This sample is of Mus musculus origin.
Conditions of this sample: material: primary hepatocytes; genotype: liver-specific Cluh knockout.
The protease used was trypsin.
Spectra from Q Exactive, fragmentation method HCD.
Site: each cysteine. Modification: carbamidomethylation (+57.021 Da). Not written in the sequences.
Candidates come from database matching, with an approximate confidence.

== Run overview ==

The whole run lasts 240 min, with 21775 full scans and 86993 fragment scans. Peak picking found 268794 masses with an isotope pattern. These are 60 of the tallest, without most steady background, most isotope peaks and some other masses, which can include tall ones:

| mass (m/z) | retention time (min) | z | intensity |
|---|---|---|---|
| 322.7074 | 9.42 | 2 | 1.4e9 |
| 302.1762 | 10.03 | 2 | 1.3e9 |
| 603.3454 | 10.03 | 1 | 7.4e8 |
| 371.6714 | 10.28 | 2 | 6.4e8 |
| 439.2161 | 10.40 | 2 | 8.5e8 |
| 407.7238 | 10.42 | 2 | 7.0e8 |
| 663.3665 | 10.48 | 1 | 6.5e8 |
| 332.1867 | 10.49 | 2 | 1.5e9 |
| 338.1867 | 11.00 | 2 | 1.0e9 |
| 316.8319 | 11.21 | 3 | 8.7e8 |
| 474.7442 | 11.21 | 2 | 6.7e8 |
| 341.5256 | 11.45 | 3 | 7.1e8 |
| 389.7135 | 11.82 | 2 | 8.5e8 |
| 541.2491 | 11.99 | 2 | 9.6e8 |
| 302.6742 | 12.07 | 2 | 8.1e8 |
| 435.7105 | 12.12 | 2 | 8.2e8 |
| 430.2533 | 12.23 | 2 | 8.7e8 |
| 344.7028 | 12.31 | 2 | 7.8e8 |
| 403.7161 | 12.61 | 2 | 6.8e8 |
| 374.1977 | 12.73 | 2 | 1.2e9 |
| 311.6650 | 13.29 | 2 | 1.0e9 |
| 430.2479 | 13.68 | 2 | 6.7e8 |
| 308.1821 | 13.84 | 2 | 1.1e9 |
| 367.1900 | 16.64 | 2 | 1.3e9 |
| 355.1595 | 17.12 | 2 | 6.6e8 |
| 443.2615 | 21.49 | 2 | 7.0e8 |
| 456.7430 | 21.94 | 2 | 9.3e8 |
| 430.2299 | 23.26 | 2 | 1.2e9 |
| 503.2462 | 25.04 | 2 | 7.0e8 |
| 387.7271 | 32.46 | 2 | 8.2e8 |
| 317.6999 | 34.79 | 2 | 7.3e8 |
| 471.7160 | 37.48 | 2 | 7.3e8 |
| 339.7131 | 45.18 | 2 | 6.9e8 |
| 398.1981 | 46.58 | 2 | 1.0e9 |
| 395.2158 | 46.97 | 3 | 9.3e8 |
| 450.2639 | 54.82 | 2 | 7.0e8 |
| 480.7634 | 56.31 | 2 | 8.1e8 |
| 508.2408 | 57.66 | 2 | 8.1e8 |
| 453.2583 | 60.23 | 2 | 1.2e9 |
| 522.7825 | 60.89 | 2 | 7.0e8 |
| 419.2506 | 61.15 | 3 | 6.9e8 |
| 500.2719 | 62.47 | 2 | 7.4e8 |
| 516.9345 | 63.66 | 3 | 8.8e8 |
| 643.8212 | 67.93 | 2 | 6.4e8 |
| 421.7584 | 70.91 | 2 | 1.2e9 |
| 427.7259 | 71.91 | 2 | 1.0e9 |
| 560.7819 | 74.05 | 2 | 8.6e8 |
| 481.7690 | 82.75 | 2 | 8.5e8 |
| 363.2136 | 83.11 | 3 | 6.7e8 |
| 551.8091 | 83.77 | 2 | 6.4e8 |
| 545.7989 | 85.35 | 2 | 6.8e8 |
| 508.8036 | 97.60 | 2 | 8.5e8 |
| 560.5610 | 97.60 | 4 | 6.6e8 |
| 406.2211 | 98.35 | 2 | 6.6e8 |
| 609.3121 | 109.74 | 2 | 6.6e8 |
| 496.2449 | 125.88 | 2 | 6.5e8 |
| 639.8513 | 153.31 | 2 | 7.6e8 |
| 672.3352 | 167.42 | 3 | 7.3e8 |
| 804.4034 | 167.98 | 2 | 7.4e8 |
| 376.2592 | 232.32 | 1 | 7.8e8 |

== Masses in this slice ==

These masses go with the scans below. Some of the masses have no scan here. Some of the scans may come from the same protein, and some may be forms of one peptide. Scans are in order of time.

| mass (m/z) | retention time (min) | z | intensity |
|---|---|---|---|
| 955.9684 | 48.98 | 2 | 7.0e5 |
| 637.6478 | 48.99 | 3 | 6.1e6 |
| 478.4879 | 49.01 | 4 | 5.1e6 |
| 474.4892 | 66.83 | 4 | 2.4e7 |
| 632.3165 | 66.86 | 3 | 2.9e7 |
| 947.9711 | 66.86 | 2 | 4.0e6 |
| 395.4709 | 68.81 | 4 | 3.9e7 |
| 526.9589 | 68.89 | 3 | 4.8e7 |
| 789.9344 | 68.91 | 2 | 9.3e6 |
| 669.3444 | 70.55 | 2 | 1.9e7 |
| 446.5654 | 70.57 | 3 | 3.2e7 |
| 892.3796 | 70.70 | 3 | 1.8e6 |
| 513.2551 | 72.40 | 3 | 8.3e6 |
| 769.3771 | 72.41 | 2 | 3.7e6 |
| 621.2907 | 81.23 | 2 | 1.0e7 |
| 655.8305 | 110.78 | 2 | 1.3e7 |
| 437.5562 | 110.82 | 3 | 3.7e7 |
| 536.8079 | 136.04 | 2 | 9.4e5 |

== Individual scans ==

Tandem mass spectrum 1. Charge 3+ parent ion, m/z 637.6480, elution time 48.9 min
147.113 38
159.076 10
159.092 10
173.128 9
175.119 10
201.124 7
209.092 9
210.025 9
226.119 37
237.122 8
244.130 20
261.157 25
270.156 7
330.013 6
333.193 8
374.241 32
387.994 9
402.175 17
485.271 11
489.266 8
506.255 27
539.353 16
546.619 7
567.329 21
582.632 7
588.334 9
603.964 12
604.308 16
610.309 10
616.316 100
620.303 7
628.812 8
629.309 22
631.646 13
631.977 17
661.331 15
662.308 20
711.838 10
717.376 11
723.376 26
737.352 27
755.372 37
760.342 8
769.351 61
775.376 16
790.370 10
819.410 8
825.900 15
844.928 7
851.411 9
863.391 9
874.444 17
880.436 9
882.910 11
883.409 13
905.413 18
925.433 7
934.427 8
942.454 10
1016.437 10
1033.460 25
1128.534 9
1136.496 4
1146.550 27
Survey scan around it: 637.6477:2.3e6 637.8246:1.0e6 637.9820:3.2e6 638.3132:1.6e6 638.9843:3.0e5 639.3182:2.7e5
Fragment ions: 147.113 [y1]; 159.076 [b2]; 244.130 [y2-17]; 261.157 [y2]; 374.241 [y3]; 489.266 [y4]; 546.619 [y13(3+)]; 588.334 [y5]; 603.964 [y15(3+)]; 616.316 [precursor-64(3+)]; 631.646 [precursor-18(3+)]; 631.977 [precursor-17(3+)]; 662.308 [b11(2+)]; 711.838 [b12(2+)]; 717.376 [y6]; 723.376 [y12-64(2+)]; 755.372 [y12(2+)]; 760.342 [b13-18(2+)]; 769.351 [b13(2+)]; 819.410 [y13(2+)]; 825.900 [b14(2+)]; 880.436 [y7]; 882.910 [b15(2+)]; 883.409 [b15(2+) M+1]
Best candidate: TGDKPRM(+15.99)QTYEVDLNK
Estimated confidence: 99%

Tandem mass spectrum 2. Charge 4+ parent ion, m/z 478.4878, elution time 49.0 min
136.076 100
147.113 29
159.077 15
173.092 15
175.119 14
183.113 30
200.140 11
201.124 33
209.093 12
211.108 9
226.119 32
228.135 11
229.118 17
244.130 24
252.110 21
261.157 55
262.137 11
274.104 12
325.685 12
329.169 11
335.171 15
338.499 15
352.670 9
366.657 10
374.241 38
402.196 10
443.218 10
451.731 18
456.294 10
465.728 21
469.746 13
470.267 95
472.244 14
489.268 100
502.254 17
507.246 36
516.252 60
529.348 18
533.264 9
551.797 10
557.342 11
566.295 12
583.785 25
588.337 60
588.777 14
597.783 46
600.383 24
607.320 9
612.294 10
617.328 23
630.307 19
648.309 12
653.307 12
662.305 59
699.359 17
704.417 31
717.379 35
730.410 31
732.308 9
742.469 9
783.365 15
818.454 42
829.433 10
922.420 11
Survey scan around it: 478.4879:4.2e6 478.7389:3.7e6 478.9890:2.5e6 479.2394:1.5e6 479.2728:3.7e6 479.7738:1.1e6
The same neutral mass as scan 1, in a different charge state and at about the same time. Recurring here: scan 1's b2, b11(2+), y1, y2, y3, y4, y5 and y6.
Fragment ions: 136.076 [Imm-Y]; 147.113 [y1]; 159.077 [b2]; 200.140 [int. LN-28]; 201.124 [int. EV-28]; 211.108 [int. EV-18]; 228.135 [int. LN]; 229.118 [int. EV]; 244.130 [y2-17]; 261.157 [y2]; 274.104 [b3]; 374.241 [y3]; 402.196 [b4]; 465.728 [b8(2+)]; 472.244 [y4-17]; 489.268 [y4]; 507.246 [b9-18(2+)]; 516.252 [b9(2+)]; 588.337 [y5]; 588.777 [b10-18(2+)]; 597.783 [b10(2+)]; 630.307 [int. PRM(+15.99)QT]; 662.305 [b11(2+)]; 717.379 [y6]
Best candidate: TGDKPRM(+15.99)QTYEVDLNK
Estimated confidence: 99%

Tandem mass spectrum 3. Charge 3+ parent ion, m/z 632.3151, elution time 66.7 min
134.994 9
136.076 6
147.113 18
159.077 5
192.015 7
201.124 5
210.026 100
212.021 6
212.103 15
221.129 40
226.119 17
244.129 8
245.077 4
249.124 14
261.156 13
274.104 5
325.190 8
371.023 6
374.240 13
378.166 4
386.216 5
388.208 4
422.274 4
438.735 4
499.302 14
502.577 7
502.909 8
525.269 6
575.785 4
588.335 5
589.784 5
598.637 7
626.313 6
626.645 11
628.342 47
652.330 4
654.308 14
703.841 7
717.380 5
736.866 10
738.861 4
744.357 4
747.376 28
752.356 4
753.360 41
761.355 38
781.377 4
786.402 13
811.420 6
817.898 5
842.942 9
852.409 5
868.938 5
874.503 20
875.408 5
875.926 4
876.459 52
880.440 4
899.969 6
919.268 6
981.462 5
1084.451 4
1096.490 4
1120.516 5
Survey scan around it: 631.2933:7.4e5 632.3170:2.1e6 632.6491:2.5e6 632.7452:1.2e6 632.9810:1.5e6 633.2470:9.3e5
Compared with scan 2, this peptide measures about 16.00 Da lighter. The peaks in common include scan 2's b2, b3, y1, y2, y3, y5 and y6. Moved by the same mass, divided by the ion's charge: scan 2's b10(2+) to 589.784, b11(2+) to 654.308.
Fragment ions: 136.076 [Imm-Y]; 147.113 [y1]; 159.077 [b2]; 244.129 [y2-17]; 261.156 [y2]; 274.104 [b3]; 374.240 [y3]; 588.335 [y5]; 589.784 [b10(2+)]; 598.637 [y15(3+)]; 626.313 [precursor-18(3+)]; 626.645 [precursor-17(3+)]; 654.308 [b11(2+)]; 703.841 [b12(2+)]; 717.380 [y6]; 738.861 [y12-17(2+)]; 747.376 [y12(2+)]; 752.356 [b13-18(2+)]; 761.355 [b13(2+)]; 811.420 [y13(2+)]; 817.898 [b14(2+)]; 868.938 [y14(2+)]; 880.440 [y7]
Best candidate: TGDKPRMQTYEVDLNK
Estimated confidence: 99%

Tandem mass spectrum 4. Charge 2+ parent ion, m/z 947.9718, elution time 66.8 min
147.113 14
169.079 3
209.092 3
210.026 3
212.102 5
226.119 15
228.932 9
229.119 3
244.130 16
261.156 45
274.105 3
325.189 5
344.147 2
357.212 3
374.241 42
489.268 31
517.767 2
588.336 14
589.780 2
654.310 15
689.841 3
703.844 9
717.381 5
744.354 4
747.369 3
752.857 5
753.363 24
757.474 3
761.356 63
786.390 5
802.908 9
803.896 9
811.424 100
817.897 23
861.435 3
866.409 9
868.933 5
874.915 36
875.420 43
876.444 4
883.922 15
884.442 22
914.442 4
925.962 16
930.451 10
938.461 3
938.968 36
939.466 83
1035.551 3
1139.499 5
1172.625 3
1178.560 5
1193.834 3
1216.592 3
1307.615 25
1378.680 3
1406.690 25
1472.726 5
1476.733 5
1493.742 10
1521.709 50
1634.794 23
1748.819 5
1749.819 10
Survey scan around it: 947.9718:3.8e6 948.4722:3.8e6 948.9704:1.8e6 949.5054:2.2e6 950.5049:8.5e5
The same neutral mass as scan 3, in a different charge state and at about the same time. Recurring here: scan 3's y1, y2, y3, y5, y6, y12(2+), y13(2+) and y14(2+).
Fragment ions: 147.113 [y1]; 229.119 [int. EV]; 244.130 [y2-17]; 261.156 [y2]; 274.105 [b3]; 344.147 [int. EVD]; 357.212 [y3-17]; 374.241 [y3]; 489.268 [y4]; 588.336 [y5]; 589.780 [b10(2+)]; 654.310 [b11(2+)]; 689.841 [y11-18(2+)]; 703.844 [b12(2+)]; 717.381 [y6]; 747.369 [y12(2+)]; 761.356 [b13(2+)]; 786.390 [b7]; 802.908 [y13-17(2+)]; 811.424 [y13(2+)]; 817.897 [b14(2+)]; 866.409 [b15-17(2+)]; 868.933 [y14(2+)]; 874.915 [b15(2+)]; 875.420 [b15(2+) M+1]; 914.442 [b8]; 938.968 [precursor-18(2+)]; 939.466 [precursor-17(2+)]; 1178.560 [b10]; 1307.615 [b11]; 1378.680 [y11-18]; 1406.690 [b12]; 1476.733 [y12-17]; 1493.742 [y12]; 1521.709 [b13]; 1634.794 [b14]; 1748.819 [b15]
Best candidate: TGDKPRMQTYEVDLNK
Estimated confidence: 99%

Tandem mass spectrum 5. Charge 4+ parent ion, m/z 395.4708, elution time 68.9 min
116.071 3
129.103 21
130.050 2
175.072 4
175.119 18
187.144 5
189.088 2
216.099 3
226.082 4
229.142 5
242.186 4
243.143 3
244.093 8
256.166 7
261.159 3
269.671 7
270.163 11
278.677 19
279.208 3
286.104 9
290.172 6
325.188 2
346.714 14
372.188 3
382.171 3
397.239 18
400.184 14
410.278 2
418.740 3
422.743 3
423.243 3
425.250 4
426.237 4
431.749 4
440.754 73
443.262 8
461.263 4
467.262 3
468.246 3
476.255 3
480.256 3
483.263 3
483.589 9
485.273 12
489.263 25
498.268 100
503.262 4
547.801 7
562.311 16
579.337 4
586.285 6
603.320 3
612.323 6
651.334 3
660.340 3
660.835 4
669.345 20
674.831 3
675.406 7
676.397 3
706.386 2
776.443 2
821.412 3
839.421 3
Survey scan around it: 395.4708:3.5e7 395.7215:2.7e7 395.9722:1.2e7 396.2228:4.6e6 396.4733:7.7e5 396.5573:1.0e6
Fragment ions: 175.119 [y1]; 189.088 [int. ST]; 216.099 [int. NE-28]; 226.082 [int. NE-18]; 242.186 [b2]; 243.143 [b4(2+)]; 244.093 [int. NE]; 290.172 [y4(2+)]; 346.714 [y5(2+)]; 372.188 [int. KNE]; 397.239 [y6(2+)]; 431.749 [y7-18(2+)]; 440.754 [y7(2+)]; 461.263 [y3-17]; 467.262 [b4-18]; 468.246 [b4-17]; 485.273 [b4]; 489.263 [y12(3+)]; 498.268 [y8(2+)]; 547.801 [y9(2+)]; 562.311 [y4-17]; 579.337 [y4]; 603.320 [y10-18(2+)]; 612.323 [y10(2+)]; 660.340 [y11-18(2+)]; 660.835 [y11-17(2+)]; 669.345 [y11(2+)]; 776.443 [y6-17]
Best candidate: IKNEVDSTLTFRR
Estimated confidence: 99%

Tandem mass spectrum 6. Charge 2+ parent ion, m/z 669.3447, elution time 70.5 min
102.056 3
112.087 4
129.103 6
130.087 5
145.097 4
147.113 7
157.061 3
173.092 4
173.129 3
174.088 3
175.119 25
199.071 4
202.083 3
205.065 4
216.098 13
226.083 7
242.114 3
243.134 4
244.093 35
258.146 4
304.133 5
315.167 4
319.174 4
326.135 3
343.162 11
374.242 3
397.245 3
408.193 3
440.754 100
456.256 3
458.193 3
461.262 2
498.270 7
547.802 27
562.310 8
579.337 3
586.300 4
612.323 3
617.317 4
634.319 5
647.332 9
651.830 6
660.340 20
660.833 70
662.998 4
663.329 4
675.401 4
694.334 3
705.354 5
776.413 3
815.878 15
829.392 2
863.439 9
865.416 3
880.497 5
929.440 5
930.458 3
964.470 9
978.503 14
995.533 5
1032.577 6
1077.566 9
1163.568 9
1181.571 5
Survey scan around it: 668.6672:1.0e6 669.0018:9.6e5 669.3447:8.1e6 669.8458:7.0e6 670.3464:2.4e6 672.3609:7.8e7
Compared with scan 5, the neutral mass is about 241.18 Da lighter. The peaks in common include scan 5's y1, y4, y7(2+), y8(2+), y9(2+) and y10(2+). Moved by the same mass: that scan's b4 to 244.093 (b2 here).
Fragment ions: 102.056 [Imm-E]; 112.087 [Imm-R-17]; 175.119 [y1]; 216.098 [a2]; 226.083 [b2-18]; 244.093 [b2]; 315.167 [a3]; 326.135 [b3-17]; 343.162 [b3]; 440.754 [y7(2+)]; 458.193 [b4]; 461.262 [y3-17]; 498.270 [y8(2+)]; 547.802 [y9(2+)]; 562.310 [y4-17]; 579.337 [y4]; 612.323 [y10(2+)]; 660.340 [precursor-18(2+)]; 660.833 [precursor-17(2+)]; 675.401 [y5-17]; 880.497 [y7]; 978.503 [y8-17]; 995.533 [y8]; 1077.566 [y9-17]; 1163.568 [b10]
Best candidate: NEVDSTLTFRR
Estimated confidence: 99%
Apparently also in the isolation window: TASLTSAASIDGSR (2+, m/z 668.84): 173.092 [b2]; 319.174 [y3]; 634.319 [y6]; 705.354 [y7]; 964.470 [y10]

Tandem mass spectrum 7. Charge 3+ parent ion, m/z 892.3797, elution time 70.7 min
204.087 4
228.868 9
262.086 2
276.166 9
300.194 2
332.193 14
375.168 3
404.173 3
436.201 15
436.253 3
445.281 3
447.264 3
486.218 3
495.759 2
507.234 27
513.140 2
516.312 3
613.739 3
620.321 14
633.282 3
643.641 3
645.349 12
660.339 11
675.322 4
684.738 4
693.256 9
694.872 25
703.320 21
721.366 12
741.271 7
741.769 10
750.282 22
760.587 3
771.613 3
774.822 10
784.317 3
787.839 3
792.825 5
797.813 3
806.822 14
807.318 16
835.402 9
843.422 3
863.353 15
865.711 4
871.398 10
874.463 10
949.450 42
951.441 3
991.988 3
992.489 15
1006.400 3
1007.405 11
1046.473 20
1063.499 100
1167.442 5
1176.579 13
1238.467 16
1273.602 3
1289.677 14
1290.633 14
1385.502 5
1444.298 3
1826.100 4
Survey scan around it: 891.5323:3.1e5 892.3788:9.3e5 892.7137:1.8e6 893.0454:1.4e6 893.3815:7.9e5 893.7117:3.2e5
Fragment ions: 262.086 [int. M(+15.99)N]; 276.166 [y2]; 375.168 [int. M(+15.99)NI]; 404.173 [b3]; 436.201 [y3]; 507.234 [y4]; 620.321 [y5]; 675.322 [a6]; 684.738 [b12-17(2+)]; 693.256 [b12(2+)]; 703.320 [b6]; 721.366 [y6]; 741.271 [b13-18(2+)]; 741.769 [b13-17(2+)]; 750.282 [b13(2+)]; 797.813 [b14-18(2+)]; 806.822 [b14(2+)]; 807.318 [b14(2+) M+1]; 835.402 [y7]; 863.353 [b7]; 949.450 [y9]; 1007.405 [b9]; 1046.473 [y10-17]; 1063.499 [y10]; 1167.442 [b10]; 1176.579 [y11]; 1238.467 [b11]; 1273.602 [y12-17]; 1290.633 [y12]; 1385.502 [b12]
Best candidate: SCREGICGSCAM(+15.99)NINGGNTLACTR
Estimated confidence: 99%

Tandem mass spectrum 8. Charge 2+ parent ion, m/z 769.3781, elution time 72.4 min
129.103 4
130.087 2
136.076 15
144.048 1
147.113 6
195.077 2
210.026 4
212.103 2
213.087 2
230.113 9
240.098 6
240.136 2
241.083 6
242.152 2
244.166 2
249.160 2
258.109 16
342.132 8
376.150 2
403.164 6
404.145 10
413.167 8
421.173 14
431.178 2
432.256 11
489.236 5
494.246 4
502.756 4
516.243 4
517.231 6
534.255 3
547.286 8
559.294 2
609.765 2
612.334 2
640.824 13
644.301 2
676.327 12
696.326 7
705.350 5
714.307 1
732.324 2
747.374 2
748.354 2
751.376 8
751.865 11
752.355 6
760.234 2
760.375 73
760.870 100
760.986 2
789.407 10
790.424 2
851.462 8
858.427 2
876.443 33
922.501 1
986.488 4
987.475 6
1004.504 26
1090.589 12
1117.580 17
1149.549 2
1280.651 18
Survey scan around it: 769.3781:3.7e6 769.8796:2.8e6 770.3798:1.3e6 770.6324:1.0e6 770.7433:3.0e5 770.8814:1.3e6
Fragment ions: 129.103 [y1-18]; 130.087 [y1-17]; 136.076 [Imm-Y]; 147.113 [y1]; 230.113 [a2]; 240.098 [b2-18]; 241.083 [b2-17]; 242.152 [int. LQ]; 258.109 [b2]; 403.164 [b3-18]; 404.145 [b3-17]; 421.173 [b3]; 432.256 [y3]; 494.246 [y8-17(2+)]; 502.756 [y8(2+)]; 516.243 [b4-18]; 517.231 [b4-17]; 534.255 [b4]; 547.286 [y4]; 559.294 [y9(2+)]; 640.824 [y10(2+)]; 644.301 [b5-18]; 676.327 [y5]; 696.326 [b11(2+)]; 705.350 [y11(2+)]; 732.324 [b6-17]; 760.375 [precursor-18(2+)]; 760.870 [precursor-17(2+)]; 789.407 [y6]; 858.427 [y7-18]; 876.443 [y7]; 986.488 [y8-18]; 987.475 [y8-17]; 1004.504 [y8]; 1117.580 [y9]; 1280.651 [y10]
Best candidate: QQ(+0.98)YLQSIEDREK
Estimated confidence: 98%

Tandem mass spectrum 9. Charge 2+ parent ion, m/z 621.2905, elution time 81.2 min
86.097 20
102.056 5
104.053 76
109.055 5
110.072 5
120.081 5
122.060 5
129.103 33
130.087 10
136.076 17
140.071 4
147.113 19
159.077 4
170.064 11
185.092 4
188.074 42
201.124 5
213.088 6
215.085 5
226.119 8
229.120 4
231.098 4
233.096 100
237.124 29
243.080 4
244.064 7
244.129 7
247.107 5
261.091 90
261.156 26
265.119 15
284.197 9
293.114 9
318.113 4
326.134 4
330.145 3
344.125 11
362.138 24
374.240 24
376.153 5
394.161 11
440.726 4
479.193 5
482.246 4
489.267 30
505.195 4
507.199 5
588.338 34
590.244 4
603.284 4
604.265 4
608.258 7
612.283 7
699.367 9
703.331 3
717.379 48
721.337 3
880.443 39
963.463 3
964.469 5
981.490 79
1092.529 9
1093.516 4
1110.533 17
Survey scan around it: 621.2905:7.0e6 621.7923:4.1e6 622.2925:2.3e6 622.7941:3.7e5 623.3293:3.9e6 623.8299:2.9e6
Against scan 3, this peptide measures about 653.36 Da lighter. Shared peaks include that scan's y1, y2, y3, y5, y6 and y7.
Fragment ions: 86.097 [Imm-L/I]; 102.056 [Imm-E]; 104.053 [Imm-M]; 129.103 [y1-18]; 130.087 [y1-17]; 136.076 [Imm-Y]; 147.113 [y1]; 201.124 [int. EV-28]; 213.088 [int. Q(+0.98)T-18]; 229.120 [int. EV]; 231.098 [int. Q(+0.98)T]; 233.096 [a2]; 237.124 [int. TY-28]; 243.080 [b2-18]; 244.064 [b2-17]; 244.129 [y2-17]; 247.107 [int. TY-18]; 261.091 [b2]; 261.156 [y2]; 265.119 [int. TY]; 293.114 [int. YE]; 344.125 [b3-18]; 362.138 [b3]; 374.240 [y3]; 376.153 [int. Q(+0.98)TY-18]; 394.161 [int. Q(+0.98)TY]; 440.726 [y7(2+)]; 482.246 [y8-18(2+)]; 489.267 [y4]; 588.338 [y5]; 612.283 [precursor-18(2+)]; 699.367 [y6-18]; 717.379 [y6]; 880.443 [y7]; 964.469 [y8-17]; 981.490 [y8]; 1092.529 [y9-18]; 1093.516 [y9-17]; 1110.533 [y9]
Best candidate: MQ(+0.98)TYEVDLNK
Estimated confidence: 99%

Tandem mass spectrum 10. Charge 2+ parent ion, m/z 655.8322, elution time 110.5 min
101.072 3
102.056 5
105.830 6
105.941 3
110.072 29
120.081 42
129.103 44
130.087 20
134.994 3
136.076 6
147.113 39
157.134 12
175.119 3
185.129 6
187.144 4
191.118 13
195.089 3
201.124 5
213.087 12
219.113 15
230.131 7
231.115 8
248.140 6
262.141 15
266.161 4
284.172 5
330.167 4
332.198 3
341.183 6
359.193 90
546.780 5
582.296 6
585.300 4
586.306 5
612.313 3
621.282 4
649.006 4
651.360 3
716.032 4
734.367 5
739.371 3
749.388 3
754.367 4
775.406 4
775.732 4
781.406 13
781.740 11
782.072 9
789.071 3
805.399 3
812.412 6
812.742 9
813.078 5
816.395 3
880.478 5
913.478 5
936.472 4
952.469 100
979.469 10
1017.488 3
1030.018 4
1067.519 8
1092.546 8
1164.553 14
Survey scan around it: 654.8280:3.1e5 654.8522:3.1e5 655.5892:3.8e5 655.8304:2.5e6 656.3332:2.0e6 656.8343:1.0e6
Fragment ions: 120.081 [Imm-F]; 129.103 [y1-18]; 130.087 [y1-17]; 136.076 [Imm-Y]; 147.113 [y1]; 157.134 [int. AI-28]; 185.129 [int. AI]; 191.118 [a2]; 213.087 [int. DP]; 219.113 [b2]; 262.141 [y2]; 332.198 [b3]; 341.183 [y3-18]; 359.193 [y3]; 546.780 [y8(2+)]; 582.296 [y9(2+)]; 621.282 [int. YRWD]; 651.360 [b5]; 816.395 [y6]; 952.469 [b7]; 979.469 [y7]; 1092.546 [y8]; 1164.553 [b9]
Best candidate: FAIYRWDPDK
Estimated confidence: 99%

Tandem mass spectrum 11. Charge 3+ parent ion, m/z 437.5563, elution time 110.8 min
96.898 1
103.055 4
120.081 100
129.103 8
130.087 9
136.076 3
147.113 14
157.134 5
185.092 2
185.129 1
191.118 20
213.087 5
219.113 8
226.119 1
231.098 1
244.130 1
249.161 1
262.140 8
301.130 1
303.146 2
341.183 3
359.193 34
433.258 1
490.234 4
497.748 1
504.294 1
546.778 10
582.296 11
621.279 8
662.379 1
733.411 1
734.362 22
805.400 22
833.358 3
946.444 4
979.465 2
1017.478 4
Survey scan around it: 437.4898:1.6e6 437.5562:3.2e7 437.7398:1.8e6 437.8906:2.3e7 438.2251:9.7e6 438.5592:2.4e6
Same neutral mass as scan 10, at another charge and at about the same time. Shared peaks include scan 10's b2, y1, y2, y3, y7, y8(2+) and y9(2+).
Fragment ions: 120.081 [Imm-F]; 129.103 [y1-18]; 130.087 [y1-17]; 136.076 [Imm-Y]; 147.113 [y1]; 157.134 [int. AI-28]; 185.092 [int. DP-28]; 185.129 [int. AI]; 191.118 [a2]; 213.087 [int. DP]; 219.113 [b2]; 244.130 [y2-18]; 262.140 [y2]; 341.183 [y3-18]; 359.193 [y3]; 433.258 [int. IYR]; 490.234 [y7(2+)]; 504.294 [int. AIYR]; 546.778 [y8(2+)]; 582.296 [y9(2+)]; 621.279 [int. YRWD]; 979.465 [y7]
Best candidate: FAIYRWDPDK
Estimated confidence: 99%

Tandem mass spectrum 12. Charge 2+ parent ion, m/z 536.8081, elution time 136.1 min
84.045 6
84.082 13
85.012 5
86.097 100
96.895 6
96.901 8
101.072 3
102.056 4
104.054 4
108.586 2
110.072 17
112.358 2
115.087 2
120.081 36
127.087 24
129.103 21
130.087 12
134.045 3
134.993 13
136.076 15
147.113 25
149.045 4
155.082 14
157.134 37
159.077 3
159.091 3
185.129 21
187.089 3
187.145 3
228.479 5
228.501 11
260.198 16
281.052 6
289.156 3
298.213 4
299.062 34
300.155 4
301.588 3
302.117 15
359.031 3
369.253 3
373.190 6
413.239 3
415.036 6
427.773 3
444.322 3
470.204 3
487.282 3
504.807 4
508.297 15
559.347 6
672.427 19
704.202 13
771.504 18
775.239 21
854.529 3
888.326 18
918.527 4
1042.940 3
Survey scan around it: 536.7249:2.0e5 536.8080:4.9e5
Fragment ions: 84.082 [Imm-K-17]; 86.097 [Imm-L/I]; 104.054 [Imm-M]; 127.087 [a2]; 129.103 [y1-18]; 130.087 [y1-17]; 147.113 [y1]; 155.082 [b2]; 157.134 [int. AL-28]; 185.129 [int. AL]; 260.198 [y2]; 298.213 [int. ALI]; 300.155 [int. LDA]; 302.117 [b3]; 413.239 [int. LDAL]; 444.322 [y4]; 504.807 [precursor-64(2+)]; 508.297 [y9(2+)]; 559.347 [y5]; 672.427 [y6]; 771.504 [y7]; 918.527 [y8]
Best candidate: GPM(+15.99)VLDALIK
Estimated confidence: 99%

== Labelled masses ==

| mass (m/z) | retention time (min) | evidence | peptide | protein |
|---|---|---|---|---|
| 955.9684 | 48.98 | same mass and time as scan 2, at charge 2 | TGDKPRM(+15.99)QTYEVDLNK | Sdhb |
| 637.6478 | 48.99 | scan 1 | TGDKPRM(+15.99)QTYEVDLNK | Sdhb |
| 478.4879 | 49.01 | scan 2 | TGDKPRM(+15.99)QTYEVDLNK | Sdhb |
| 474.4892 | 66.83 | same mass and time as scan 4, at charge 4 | TGDKPRMQTYEVDLNK | Sdhb |
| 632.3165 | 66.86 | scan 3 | TGDKPRMQTYEVDLNK | Sdhb |
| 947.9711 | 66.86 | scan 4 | TGDKPRMQTYEVDLNK | Sdhb |
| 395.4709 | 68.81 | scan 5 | IKNEVDSTLTFRR | Sdhb |
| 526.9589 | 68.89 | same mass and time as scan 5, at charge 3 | IKNEVDSTLTFRR | Sdhb |
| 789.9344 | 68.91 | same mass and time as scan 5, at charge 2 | IKNEVDSTLTFRR | Sdhb |
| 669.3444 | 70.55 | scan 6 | NEVDSTLTFRR | Sdhb |
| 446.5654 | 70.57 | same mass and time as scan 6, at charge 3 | NEVDSTLTFRR | Sdhb |
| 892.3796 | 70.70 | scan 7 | SCREGICGSCAM(+15.99)NINGGNTLACTR | Sdhb |
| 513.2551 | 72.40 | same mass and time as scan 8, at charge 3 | QQ(+0.98)YLQSIEDREK | Sdhb |
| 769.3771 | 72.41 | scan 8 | QQ(+0.98)YLQSIEDREK | Sdhb |
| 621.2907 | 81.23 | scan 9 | MQ(+0.98)TYEVDLNK | Sdhb |
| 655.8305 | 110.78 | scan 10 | FAIYRWDPDK | Sdhb |
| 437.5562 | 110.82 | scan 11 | FAIYRWDPDK | Sdhb |
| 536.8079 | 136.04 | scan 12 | GPM(+15.99)VLDALIK | Sdhb |

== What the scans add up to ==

- Scans 1, 2, 3, 4, 5, 6, 7, 8, 9, 10, 11 and 12: 8 peptides of Succinate dehydrogenase [ubiquinone] iron-sulfur subunit, mitochondrial (Sdhb, Q9CQA3). These scans cover residues 44-69, 71-117 and 170-181 of its 282 residues.